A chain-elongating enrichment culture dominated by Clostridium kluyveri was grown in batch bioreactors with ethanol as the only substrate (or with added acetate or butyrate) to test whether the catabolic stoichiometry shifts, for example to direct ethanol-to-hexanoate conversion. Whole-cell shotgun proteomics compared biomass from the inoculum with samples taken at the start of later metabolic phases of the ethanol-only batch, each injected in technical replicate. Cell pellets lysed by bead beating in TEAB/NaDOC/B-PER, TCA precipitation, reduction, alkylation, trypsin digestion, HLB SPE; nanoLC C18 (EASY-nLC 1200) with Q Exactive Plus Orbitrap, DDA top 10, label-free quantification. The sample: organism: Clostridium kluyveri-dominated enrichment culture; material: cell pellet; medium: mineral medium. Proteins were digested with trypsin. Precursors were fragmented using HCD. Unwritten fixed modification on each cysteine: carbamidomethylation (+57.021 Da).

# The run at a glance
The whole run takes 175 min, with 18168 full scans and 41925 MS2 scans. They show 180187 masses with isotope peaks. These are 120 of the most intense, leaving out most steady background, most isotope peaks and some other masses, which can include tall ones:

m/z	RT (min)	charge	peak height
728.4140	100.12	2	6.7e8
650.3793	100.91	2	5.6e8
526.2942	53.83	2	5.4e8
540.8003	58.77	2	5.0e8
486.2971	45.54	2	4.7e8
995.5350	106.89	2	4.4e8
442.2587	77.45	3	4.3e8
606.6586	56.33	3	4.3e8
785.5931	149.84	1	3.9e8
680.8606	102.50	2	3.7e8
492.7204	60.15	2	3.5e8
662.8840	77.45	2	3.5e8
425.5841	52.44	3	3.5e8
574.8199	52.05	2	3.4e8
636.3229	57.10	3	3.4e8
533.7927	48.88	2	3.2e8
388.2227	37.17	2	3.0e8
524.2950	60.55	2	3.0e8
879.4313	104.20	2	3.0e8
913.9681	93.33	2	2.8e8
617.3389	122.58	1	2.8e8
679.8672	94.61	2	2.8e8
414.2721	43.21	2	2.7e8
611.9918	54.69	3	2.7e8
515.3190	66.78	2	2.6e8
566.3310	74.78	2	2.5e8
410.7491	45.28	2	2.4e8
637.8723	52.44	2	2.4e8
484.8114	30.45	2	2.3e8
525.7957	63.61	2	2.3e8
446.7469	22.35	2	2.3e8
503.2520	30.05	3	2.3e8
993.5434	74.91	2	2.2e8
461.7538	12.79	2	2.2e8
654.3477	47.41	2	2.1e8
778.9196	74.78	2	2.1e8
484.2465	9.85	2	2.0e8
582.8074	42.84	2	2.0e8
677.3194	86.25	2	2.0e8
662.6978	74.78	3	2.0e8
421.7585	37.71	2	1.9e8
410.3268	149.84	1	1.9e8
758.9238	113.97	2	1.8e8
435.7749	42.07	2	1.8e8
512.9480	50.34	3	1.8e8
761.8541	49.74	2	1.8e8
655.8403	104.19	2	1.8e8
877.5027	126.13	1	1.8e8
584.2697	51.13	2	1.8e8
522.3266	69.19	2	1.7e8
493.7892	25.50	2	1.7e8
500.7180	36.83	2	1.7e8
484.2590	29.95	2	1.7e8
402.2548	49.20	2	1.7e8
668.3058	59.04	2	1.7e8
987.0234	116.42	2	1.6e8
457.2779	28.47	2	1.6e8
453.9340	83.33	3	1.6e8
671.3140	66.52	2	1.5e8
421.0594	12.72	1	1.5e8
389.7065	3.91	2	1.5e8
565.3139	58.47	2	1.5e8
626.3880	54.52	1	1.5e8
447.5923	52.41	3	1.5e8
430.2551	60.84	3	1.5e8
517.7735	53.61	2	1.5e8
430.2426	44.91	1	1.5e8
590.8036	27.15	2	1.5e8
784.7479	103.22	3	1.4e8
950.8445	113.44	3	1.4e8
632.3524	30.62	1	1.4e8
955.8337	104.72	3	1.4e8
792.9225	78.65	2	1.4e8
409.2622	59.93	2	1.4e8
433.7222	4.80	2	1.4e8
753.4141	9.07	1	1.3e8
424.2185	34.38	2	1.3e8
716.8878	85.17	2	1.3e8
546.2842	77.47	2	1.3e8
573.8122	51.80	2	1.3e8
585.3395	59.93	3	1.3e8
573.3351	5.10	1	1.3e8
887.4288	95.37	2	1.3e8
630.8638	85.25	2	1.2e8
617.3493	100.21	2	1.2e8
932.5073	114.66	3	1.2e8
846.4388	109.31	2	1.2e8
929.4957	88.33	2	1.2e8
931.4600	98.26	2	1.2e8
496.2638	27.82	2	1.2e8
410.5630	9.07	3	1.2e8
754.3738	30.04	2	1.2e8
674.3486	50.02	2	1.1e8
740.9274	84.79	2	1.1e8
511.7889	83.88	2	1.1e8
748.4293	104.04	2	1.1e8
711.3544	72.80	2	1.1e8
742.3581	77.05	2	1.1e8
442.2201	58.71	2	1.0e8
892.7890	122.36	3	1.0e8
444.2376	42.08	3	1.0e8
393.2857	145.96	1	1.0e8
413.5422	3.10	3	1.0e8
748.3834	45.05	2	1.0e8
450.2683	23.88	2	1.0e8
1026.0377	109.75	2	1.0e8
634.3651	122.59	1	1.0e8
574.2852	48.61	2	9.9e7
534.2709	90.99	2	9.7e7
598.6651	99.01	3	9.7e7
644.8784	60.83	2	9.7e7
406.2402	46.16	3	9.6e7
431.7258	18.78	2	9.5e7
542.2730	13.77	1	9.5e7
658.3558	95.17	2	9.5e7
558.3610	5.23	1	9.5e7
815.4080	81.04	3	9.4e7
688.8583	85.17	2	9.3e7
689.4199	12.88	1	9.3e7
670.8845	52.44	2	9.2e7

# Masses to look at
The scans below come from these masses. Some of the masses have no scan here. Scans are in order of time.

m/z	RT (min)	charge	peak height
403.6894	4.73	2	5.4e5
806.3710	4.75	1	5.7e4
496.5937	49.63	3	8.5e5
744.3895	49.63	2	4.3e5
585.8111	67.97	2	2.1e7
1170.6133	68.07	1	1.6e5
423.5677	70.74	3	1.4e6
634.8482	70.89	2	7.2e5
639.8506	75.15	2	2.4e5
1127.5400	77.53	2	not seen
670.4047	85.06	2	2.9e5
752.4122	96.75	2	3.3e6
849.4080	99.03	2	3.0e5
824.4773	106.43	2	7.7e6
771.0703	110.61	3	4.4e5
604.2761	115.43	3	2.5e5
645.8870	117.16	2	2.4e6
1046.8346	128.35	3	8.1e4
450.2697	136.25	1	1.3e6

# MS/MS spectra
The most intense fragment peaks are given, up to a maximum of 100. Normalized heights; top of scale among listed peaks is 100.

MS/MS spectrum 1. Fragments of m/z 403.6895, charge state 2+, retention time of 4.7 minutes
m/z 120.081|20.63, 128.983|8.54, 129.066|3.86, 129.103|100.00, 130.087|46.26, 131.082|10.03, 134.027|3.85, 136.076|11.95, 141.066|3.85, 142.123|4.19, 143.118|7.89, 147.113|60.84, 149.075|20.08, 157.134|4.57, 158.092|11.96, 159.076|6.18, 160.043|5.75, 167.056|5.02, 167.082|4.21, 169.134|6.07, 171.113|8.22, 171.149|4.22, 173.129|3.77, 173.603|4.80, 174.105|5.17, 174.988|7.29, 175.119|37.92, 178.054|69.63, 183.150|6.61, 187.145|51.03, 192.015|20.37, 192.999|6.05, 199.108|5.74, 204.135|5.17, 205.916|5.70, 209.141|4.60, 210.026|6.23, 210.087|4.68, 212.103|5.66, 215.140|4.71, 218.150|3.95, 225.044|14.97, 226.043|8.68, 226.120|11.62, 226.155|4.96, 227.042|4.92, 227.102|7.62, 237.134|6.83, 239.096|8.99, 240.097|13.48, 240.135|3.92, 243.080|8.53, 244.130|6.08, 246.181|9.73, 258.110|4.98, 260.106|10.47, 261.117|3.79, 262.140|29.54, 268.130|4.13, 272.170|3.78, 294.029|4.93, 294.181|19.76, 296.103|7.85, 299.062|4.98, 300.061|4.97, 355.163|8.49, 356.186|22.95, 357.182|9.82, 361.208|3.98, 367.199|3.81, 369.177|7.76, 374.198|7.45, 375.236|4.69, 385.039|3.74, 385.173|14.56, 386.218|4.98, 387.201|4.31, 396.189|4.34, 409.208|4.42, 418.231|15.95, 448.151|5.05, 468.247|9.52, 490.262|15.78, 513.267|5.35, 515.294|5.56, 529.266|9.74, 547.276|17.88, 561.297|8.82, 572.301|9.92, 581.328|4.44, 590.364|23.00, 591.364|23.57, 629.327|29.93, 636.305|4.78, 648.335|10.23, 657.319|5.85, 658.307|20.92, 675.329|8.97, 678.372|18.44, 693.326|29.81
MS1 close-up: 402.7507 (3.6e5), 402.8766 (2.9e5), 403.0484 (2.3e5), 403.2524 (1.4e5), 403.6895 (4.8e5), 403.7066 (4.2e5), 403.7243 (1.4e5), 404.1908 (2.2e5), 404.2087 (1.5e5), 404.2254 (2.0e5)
Putative IDs: {"MQEGVDK": "confident"}
Annotation:
* 129.10 = y1-18
* 147.11 = y1
* 130.09 = y1-17
* 262.14 = y2
* 658.31 = y6-17
* 547.28 = y5
* 418.23 = y4
* 260.11 = b2
* 529.27 = y5-18
* 675.33 = y6
* 243.08 = b2-17
* 244.13 = y2-18
* 657.32 = y6-18
* 361.21 = y3

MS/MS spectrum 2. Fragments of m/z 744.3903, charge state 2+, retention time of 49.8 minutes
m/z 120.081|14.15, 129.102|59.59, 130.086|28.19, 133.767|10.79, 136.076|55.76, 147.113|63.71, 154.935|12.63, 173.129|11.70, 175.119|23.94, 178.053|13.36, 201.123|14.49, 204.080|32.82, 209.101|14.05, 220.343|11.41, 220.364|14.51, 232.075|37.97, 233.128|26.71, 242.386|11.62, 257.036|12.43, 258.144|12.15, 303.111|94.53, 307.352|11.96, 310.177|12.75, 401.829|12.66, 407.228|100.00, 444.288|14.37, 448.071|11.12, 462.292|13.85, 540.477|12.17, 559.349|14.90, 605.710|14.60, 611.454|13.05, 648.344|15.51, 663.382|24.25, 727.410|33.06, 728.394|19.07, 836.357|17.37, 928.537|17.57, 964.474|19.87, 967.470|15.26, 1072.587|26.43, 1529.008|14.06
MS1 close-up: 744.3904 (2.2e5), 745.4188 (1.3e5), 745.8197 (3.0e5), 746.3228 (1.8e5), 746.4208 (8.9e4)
Putative IDs: {"CAALGSHIATVPYK": "confident"}
Annotation:
* 407.23 = y3
* 303.11 = b3
* 147.11 = y1
* 129.10 = y1-18
* 136.08 = Y immonium
* 232.08 = b2
* 204.08 = a2
* 130.09 = y1-17
* 1072.59 = y10
* 964.47 = b10-18
* 201.12 = internal TV
* 310.18 = y2
* 258.14 = internal LGS
* 173.13 = internal TV-28

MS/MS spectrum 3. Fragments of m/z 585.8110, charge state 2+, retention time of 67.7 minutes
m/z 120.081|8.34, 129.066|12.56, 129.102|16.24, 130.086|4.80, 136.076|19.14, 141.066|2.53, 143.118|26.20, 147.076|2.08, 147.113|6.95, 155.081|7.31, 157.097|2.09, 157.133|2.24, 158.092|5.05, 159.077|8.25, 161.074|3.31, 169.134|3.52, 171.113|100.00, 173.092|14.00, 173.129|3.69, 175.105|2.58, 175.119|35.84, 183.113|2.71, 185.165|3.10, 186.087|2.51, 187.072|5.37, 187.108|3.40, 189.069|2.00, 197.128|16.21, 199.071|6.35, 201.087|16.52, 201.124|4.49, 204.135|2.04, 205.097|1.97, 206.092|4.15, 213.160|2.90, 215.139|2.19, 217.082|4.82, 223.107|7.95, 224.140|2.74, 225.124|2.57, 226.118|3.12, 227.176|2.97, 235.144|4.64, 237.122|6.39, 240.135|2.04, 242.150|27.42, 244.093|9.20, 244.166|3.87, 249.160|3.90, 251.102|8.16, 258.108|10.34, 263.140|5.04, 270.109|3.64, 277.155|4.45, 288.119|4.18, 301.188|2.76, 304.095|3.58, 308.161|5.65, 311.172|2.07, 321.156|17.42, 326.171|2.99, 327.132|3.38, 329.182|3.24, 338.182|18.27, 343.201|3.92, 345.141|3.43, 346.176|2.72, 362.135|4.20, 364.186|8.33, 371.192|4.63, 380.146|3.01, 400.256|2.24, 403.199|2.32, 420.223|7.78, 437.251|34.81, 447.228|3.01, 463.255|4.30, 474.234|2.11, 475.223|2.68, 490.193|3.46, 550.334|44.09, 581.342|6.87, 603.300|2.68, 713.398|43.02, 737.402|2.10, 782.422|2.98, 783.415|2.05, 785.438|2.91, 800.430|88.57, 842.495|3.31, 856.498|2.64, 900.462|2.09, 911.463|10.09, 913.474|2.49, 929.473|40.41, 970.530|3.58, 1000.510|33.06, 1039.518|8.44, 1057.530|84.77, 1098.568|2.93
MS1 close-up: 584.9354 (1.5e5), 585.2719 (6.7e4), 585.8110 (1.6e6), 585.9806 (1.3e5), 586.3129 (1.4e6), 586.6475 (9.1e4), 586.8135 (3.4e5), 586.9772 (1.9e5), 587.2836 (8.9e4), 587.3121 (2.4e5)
Putative IDs: {"LGAESYIVYR": "confident"}
Annotation:
* 171.11 = b2
* 800.43 = y6
* 1057.53 = y9
* 550.33 = y4
* 713.40 = y5
* 929.47 = y7
* 175.12 = y1
* 437.25 = y3
* 1000.51 = y8
* 242.15 = b3
* 143.12 = a2
* 136.08 = Y immonium
* 338.18 = y2
* 321.16 = y2-17
* 201.09 = internal AE
* 173.09 = internal AE-28
* 129.07 = internal GA
* 258.11 = internal GAE
* 911.46 = y7-18
* 1039.52 = y9-18
* 364.19 = internal SYI
* 251.10 = internal SY
* 223.11 = internal SY-28
* 420.22 = y3-17
* 199.07 = internal ES-18
* 158.09 = y1-17
* 263.14 = internal VY
* 217.08 = internal ES
* 235.14 = internal VY-28
* 371.19 = b4
* 277.16 = internal YI
* 463.26 = internal SYIV
* 362.14 = internal ESY-18
* 288.12 = internal AES
* 249.16 = internal YI-28
* 270.11 = internal AES-18
* 345.14 = internal GAES
* 185.17 = internal IV-28
* 380.15 = internal ESY
* 782.42 = y6-18
* 213.16 = internal IV
* 224.14 = b3-18
* 346.18 = internal SYI-18

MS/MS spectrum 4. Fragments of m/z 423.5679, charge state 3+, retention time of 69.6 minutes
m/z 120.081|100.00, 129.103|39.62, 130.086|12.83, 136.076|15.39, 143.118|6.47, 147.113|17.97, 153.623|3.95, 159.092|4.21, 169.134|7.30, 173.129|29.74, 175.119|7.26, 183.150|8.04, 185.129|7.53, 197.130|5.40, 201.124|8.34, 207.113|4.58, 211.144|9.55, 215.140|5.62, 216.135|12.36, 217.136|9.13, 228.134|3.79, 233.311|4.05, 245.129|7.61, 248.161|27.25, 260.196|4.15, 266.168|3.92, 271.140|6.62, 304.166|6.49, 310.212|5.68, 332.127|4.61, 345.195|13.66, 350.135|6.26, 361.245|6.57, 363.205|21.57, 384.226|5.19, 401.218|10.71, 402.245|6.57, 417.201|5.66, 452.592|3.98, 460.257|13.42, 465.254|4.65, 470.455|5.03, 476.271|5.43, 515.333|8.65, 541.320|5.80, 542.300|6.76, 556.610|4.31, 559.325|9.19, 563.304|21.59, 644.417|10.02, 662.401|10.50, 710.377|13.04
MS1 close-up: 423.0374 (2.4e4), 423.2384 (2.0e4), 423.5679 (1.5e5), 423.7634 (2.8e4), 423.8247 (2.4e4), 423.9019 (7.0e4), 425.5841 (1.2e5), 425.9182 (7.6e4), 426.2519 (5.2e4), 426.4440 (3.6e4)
Putative IDs: {"SKFPVFSDITK": "confident"}
Annotation:
* 120.08 = F immonium
* 129.10 = y1-18
* 248.16 = y2
* 563.30 = y5
* 363.21 = b3
* 147.11 = y1
* 345.20 = b3-18
* 460.26 = b4
* 710.38 = y6
* 130.09 = y1-17
* 216.14 = b2
* 559.33 = b5
* 217.14 = internal FP-28
* 245.13 = internal FP
* 169.13 = internal PV-28
* 542.30 = b5-17
* 361.25 = y3
* 350.14 = internal FSD
* 541.32 = b5-18
* 417.20 = internal SDIT
* 215.14 = internal IT
* 476.27 = y4
* 197.13 = internal PV
* 332.13 = internal FSD-18

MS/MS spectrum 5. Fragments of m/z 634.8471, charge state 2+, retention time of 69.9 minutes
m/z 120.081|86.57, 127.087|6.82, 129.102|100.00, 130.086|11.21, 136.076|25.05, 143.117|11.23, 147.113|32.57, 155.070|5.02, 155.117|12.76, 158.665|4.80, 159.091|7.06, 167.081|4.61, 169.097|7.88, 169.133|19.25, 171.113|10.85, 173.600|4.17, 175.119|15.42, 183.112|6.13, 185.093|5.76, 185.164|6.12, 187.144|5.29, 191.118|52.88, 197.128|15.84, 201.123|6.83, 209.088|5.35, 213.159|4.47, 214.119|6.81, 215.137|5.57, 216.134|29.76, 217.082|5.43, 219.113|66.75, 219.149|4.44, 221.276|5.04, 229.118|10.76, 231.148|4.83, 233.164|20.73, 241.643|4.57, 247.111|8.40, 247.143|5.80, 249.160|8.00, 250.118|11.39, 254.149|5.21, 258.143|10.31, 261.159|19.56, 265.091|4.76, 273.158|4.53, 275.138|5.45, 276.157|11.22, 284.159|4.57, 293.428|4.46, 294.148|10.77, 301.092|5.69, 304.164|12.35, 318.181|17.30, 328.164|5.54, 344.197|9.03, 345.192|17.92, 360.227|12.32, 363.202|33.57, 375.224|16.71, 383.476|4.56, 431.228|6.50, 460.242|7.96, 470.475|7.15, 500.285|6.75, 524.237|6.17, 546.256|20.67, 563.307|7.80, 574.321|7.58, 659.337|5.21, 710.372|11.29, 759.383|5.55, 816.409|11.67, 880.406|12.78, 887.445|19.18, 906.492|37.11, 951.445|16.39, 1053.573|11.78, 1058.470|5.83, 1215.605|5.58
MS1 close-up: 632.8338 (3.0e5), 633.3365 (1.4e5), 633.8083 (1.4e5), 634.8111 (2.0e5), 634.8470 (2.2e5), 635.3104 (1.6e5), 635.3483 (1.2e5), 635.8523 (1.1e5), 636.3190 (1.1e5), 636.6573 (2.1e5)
The same neutral mass as scan 4, at another charge and at about the same time. Recurring here: scan 4's b2, b3, y1, y5 and y6.
Putative IDs: {"SKFPVFSDITK": "confident"}
Annotation:
* 129.10 = y1-18
* 120.08 = F immonium
* 906.49 = y8
* 363.20 = b3
* 147.11 = y1
* 216.13 = b2
* 546.26 = internal PVFSD
* 345.19 = b3-18
* 710.37 = y6
* 130.09 = y1-17
* 344.20 = internal FPV
* 563.31 = y5
* 431.23 = internal PVFS
* 659.34 = internal PVFSDI

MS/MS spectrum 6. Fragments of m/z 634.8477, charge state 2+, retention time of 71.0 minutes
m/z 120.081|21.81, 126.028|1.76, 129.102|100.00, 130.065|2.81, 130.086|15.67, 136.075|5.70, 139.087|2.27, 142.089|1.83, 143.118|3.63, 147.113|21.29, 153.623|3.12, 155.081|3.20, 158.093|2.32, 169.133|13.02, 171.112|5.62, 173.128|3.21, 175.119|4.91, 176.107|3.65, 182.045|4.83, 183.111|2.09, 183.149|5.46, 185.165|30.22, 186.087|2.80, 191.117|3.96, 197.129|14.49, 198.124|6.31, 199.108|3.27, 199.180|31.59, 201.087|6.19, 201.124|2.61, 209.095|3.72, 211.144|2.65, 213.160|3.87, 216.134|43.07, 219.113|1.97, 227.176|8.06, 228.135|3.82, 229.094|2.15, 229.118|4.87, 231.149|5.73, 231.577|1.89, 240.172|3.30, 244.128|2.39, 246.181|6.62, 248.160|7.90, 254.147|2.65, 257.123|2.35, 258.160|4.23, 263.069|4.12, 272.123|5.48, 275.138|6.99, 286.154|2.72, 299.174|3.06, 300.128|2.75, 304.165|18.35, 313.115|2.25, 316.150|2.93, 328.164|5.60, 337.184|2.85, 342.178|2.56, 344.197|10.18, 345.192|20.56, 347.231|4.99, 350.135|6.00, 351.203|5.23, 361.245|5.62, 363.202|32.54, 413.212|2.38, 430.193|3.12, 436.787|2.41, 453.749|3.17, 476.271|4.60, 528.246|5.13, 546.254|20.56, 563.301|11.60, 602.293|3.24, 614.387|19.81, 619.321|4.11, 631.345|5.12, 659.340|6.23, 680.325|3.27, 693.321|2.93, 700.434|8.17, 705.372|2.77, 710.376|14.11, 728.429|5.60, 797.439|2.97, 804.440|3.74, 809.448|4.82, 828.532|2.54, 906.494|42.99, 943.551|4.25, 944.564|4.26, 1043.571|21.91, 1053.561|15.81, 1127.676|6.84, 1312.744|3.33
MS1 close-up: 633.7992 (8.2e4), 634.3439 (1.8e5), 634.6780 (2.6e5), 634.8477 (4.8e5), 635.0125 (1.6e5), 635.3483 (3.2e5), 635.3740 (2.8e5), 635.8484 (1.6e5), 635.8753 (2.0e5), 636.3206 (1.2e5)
Same neutral mass as scan 4, at another charge. Shared peaks include that scan's b2, b3, y1, y2, y3, y4, y5 and y6.
Putative IDs: {"SKFPVFSDITK": "confident"}
Annotation:
* 129.10 = y1-18
* 216.13 = b2
* 906.49 = y8
* 363.20 = b3
* 120.08 = F immonium
* 147.11 = y1
* 345.19 = b3-18
* 546.25 = internal PVFSD
* 1053.56 = y9
* 130.09 = y1-17
* 710.38 = y6
* 563.30 = y5
* 344.20 = internal FPV
* 248.16 = y2
* 198.12 = b2-18
* 659.34 = internal PVFSDI
* 350.14 = internal FSD
* 361.25 = y3
* 809.45 = y7
* 476.27 = y4
* 199.11 = b2-17
* 453.75 = y8^2+
* 316.15 = internal SDI

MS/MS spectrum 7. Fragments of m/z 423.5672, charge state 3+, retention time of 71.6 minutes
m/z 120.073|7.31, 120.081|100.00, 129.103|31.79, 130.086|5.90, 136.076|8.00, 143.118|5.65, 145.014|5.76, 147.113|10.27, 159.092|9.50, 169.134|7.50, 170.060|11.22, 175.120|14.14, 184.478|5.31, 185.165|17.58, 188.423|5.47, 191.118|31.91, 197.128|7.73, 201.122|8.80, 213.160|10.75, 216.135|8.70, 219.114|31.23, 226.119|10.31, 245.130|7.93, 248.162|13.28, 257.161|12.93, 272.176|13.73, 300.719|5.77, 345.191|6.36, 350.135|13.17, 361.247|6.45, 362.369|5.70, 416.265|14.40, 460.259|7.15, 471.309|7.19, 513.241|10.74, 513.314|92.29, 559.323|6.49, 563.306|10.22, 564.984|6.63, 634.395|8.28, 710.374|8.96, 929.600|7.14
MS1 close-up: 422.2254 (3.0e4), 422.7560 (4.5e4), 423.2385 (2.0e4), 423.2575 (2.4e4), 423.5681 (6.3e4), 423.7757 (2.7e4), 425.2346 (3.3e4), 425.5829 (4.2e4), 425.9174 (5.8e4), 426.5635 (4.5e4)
Same neutral mass as scan 5, at another charge, but 2 min later. The peaks in common include that scan's b2, y1, y5 and y6.
Putative IDs: {"SKFPVFSDITK": "confident"}
Annotation:
* 120.08 = F immonium
* 129.10 = y1-18
* 248.16 = y2
* 350.14 = internal FSD
* 147.11 = y1
* 563.31 = y5
* 710.37 = y6
* 216.14 = b2
* 460.26 = b4
* 559.32 = b5
* 361.25 = y3
* 345.19 = b3-18
* 130.09 = y1-17

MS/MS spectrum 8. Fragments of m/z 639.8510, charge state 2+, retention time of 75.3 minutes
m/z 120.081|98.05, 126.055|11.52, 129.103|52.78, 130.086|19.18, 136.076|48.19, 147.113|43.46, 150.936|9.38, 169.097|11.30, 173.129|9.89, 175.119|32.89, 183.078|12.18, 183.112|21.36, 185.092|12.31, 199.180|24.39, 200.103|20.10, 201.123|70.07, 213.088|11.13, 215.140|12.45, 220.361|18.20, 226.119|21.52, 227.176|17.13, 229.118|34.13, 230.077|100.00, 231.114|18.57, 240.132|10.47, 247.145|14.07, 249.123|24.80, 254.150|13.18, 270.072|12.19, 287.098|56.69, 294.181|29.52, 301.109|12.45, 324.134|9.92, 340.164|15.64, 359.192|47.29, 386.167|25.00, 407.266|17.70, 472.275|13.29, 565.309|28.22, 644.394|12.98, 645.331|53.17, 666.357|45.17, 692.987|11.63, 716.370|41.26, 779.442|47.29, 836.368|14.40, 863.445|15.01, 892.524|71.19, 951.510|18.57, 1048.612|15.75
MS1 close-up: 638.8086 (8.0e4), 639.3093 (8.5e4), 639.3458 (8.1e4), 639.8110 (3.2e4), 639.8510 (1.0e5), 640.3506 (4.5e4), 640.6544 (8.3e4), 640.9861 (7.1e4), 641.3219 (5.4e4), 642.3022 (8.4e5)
Putative IDs: {"NDGVIITGIYGR isolated at M+1": "confident"}
Annotation:
* 230.08 = b2
* 892.52 = y8
* 287.10 = b3
* 136.08 = Y immonium
* 779.44 = y7
* 666.36 = y6
* 175.12 = y1
* 565.31 = y5
* 386.17 = b4
* 1048.61 = y10
* 270.07 = b3-17

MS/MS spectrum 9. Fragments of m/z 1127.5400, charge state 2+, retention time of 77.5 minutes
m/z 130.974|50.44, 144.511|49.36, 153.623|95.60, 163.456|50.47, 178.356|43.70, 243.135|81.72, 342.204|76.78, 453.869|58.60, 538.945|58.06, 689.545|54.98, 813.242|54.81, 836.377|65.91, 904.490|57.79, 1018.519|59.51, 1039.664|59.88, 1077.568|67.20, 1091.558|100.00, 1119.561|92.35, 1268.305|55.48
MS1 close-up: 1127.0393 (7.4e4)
Putative IDs: {"EIVMANDM(+15.99)TITNSTIEQAQK isolated at M+1": "leaning", "EIVM(+15.99)ANDMTITNSTIEQAQK isolated at M+1": "doubtful"}
Annotation, assuming the first:
* 1119.56 = y10
* 243.14 = b2
* 342.20 = b3
* 1018.52 = y9
* 904.49 = y8

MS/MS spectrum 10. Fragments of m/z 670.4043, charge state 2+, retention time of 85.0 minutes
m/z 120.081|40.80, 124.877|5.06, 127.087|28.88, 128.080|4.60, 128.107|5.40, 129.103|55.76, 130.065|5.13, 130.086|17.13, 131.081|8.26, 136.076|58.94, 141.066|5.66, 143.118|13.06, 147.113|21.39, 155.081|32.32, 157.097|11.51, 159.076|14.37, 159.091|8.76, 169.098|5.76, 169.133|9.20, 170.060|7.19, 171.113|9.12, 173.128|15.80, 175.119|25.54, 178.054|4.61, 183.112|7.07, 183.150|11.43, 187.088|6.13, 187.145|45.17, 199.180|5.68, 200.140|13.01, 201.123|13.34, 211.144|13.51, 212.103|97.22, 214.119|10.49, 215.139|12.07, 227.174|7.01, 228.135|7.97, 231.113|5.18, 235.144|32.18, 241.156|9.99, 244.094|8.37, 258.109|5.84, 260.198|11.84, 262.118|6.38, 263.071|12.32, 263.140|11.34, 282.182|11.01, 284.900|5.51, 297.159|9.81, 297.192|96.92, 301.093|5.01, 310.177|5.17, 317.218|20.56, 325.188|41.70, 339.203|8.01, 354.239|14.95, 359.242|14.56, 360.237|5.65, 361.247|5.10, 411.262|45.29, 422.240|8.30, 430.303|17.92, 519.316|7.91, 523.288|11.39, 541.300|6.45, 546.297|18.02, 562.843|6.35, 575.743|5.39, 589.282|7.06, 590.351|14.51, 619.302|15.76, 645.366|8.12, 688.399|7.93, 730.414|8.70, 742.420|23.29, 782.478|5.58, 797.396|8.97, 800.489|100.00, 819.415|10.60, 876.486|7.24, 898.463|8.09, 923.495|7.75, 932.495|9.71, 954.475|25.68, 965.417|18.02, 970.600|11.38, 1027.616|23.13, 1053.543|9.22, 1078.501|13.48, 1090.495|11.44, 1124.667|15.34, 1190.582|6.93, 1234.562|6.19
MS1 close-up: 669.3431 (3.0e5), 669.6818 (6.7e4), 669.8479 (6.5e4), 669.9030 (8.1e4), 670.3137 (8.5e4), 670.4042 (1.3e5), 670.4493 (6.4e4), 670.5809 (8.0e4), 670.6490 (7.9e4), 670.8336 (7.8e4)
Putative IDs: {"TLPGGLPIASATLK isolated at M+1": "confident"}
Annotation:
* 800.49 = y8
* 129.10 = y1-18
* 187.15 = a2
* 1027.62 = y11
* 147.11 = y1
* 130.09 = y1-17
* 1124.67 = y12
* 590.35 = y6
* 215.14 = b2
* 260.20 = y2
* 970.60 = y10
* 519.32 = y5
* 562.84 = y12^2+
* 782.48 = y8-18
* 361.25 = y3

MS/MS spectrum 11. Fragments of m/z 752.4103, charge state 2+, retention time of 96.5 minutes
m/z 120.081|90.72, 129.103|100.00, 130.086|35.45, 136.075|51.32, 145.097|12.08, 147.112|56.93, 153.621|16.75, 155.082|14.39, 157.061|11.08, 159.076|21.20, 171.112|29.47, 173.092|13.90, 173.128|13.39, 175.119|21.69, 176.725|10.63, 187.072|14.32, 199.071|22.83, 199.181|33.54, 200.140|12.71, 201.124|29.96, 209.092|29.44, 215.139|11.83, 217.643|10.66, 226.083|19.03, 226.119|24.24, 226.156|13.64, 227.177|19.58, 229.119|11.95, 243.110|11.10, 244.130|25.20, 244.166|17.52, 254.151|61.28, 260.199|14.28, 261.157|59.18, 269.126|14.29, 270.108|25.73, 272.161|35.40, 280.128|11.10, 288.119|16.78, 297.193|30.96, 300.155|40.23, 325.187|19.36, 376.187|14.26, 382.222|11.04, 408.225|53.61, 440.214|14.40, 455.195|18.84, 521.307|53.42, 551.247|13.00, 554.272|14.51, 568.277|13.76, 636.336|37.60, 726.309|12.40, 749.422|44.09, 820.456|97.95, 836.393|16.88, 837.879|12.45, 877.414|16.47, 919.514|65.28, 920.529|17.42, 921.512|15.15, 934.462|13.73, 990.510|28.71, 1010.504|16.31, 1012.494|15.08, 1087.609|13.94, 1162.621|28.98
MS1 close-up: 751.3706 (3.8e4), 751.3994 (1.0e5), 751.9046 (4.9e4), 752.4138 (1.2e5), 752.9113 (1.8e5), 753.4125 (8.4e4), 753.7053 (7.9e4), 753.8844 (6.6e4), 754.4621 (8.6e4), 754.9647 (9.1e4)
Putative IDs: {"IGTANQVALDLFNK": "confident"}
Annotation:
* 129.10 = y1-18
* 820.46 = y7
* 120.08 = F immonium
* 919.51 = y8
* 254.15 = b3-18
* 261.16 = y2
* 147.11 = y1
* 408.23 = y3
* 521.31 = y4
* 749.42 = y6
* 300.16 = internal ALD
* 636.34 = y5
* 130.09 = y1-17
* 272.16 = b3
* 201.12 = internal LD-28
* 171.11 = b2
* 244.13 = y2-17
* 159.08 = internal GT
* 325.19 = b4-18
* 244.17 = a3
* 440.21 = b5-17
* 155.08 = internal TA-18
* 376.19 = internal DLF
* 173.09 = internal TA
* 568.28 = b6-17
* 145.10 = internal TA-28
* 229.12 = internal LD
* 243.11 = internal NQ

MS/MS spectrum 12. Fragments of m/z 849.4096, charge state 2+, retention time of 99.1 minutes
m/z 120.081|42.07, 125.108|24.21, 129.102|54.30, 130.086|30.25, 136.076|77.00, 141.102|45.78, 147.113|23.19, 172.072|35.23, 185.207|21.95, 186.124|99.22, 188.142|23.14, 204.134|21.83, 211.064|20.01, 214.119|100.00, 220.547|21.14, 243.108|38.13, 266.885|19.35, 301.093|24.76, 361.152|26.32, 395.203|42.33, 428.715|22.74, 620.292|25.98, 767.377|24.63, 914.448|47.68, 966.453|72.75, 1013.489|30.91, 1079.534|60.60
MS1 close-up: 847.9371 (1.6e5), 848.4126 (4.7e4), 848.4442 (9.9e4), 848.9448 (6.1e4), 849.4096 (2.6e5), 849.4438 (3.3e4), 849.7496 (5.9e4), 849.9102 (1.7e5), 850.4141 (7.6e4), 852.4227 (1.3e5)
Putative IDs: {"GNVEDGLVFIGSN(+0.98)GYR": "leaning"}
Annotation:
* 136.08 = Y immonium
* 914.45 = y8
* 395.20 = y3
* 120.08 = F immonium
* 172.07 = b2
* 1013.49 = y9
* 767.38 = y7

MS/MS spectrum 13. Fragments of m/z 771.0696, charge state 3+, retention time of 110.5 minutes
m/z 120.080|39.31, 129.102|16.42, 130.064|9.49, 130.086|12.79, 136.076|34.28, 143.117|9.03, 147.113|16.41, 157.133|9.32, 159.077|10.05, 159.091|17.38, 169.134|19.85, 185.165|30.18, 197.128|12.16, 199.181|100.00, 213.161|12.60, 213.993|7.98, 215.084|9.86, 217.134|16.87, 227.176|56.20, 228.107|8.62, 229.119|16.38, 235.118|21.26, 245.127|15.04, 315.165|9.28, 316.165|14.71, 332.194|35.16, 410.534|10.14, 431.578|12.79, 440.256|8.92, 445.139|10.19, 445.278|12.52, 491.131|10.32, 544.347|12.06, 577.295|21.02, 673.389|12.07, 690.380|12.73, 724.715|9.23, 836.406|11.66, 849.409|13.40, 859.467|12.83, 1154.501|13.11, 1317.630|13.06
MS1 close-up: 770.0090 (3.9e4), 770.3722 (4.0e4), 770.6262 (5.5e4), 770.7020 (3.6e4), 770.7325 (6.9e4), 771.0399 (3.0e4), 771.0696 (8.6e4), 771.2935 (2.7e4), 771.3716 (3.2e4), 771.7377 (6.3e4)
Putative IDs: {"IIAPFAPHFAEEQWEVLGQK isolated at M+1": "fairly confident"}
Annotation:
* 199.18 = a2
* 227.18 = b2
* 120.08 = F immonium
* 332.19 = y3
* 185.17 = internal VL-28
* 235.12 = internal PH
* 159.09 = W immonium
* 217.13 = internal PF-28
* 129.10 = y1-18
* 147.11 = y1
* 229.12 = internal EV
* 245.13 = internal PF
* 316.17 = internal APF
* 859.47 = y7
* 130.09 = y1-17
* 213.16 = internal VL
* 445.28 = y4
* 673.39 = y6
* 544.35 = y5
* 315.17 = y3-17

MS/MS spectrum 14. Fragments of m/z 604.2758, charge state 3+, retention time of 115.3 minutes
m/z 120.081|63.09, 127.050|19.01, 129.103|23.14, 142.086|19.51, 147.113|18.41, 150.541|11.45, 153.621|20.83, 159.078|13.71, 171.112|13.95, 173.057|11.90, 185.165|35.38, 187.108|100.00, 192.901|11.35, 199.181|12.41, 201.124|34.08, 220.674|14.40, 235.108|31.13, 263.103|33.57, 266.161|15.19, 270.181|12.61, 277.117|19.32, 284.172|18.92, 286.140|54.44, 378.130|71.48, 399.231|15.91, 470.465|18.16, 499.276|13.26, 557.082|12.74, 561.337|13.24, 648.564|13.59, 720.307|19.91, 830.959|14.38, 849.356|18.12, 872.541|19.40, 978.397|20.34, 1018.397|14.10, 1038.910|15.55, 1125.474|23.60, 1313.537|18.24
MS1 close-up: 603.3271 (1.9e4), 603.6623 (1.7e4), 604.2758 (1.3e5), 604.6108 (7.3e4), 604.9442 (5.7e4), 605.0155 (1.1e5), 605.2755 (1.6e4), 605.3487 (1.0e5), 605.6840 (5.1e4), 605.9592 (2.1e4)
Putative IDs: {"GDILVGMFEEFCEHK": "confident"}
Annotation:
* 120.08 = F immonium
* 286.14 = b3
* 1125.47 = y8
* 129.10 = y1-18
* 978.40 = y7
* 720.31 = y5
* 284.17 = y2
* 147.11 = y1
* 1313.54 = y10
* 849.36 = y6
* 399.23 = b4
* 266.16 = y2-18
* 270.18 = internal LVG
* 173.06 = b2

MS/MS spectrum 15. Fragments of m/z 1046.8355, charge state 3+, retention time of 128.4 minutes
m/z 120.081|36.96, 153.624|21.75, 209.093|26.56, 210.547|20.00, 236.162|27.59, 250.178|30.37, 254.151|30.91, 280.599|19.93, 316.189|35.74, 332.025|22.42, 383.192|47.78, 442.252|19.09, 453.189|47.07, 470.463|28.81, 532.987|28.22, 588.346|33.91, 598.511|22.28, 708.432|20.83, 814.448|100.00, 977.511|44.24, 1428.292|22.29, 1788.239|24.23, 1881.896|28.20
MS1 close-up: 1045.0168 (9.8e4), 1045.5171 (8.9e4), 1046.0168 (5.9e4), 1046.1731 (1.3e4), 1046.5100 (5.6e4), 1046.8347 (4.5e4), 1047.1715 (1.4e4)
Putative IDs: {"GPVLIDIPTDIMEEDMDFQYPESVNIR isolated at M+2": "tentative"}
Annotation:
* 814.45 = y7
* 977.51 = y8
* 120.08 = F immonium
* 588.35 = y5
* 254.15 = b3
* 708.43 = b7

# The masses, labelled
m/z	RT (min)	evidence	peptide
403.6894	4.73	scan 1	MQEGVDK
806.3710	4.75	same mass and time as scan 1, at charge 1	MQEGVDK
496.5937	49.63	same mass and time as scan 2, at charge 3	CAALGSHIATVPYK
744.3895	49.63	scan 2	CAALGSHIATVPYK
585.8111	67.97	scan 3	LGAESYIVYR
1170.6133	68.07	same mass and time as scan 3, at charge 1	LGAESYIVYR
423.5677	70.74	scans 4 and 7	SKFPVFSDITK
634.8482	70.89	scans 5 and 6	SKFPVFSDITK
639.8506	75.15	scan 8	NDGVIITGIYGR isolated at M+1
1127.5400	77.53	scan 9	EIVMANDM(+15.99)TITNSTIEQAQK isolated at M+1 (site uncertain)
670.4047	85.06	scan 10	TLPGGLPIASATLK isolated at M+1
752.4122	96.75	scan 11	IGTANQVALDLFNK
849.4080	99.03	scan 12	GNVEDGLVFIGSN(+0.98)GYR (uncertain)
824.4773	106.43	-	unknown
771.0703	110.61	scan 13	IIAPFAPHFAEEQWEVLGQK isolated at M+1
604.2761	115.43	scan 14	GDILVGMFEEFCEHK
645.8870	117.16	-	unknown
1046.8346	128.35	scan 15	GPVLIDIPTDIMEEDMDFQYPESVNIR isolated at M+2 (uncertain)
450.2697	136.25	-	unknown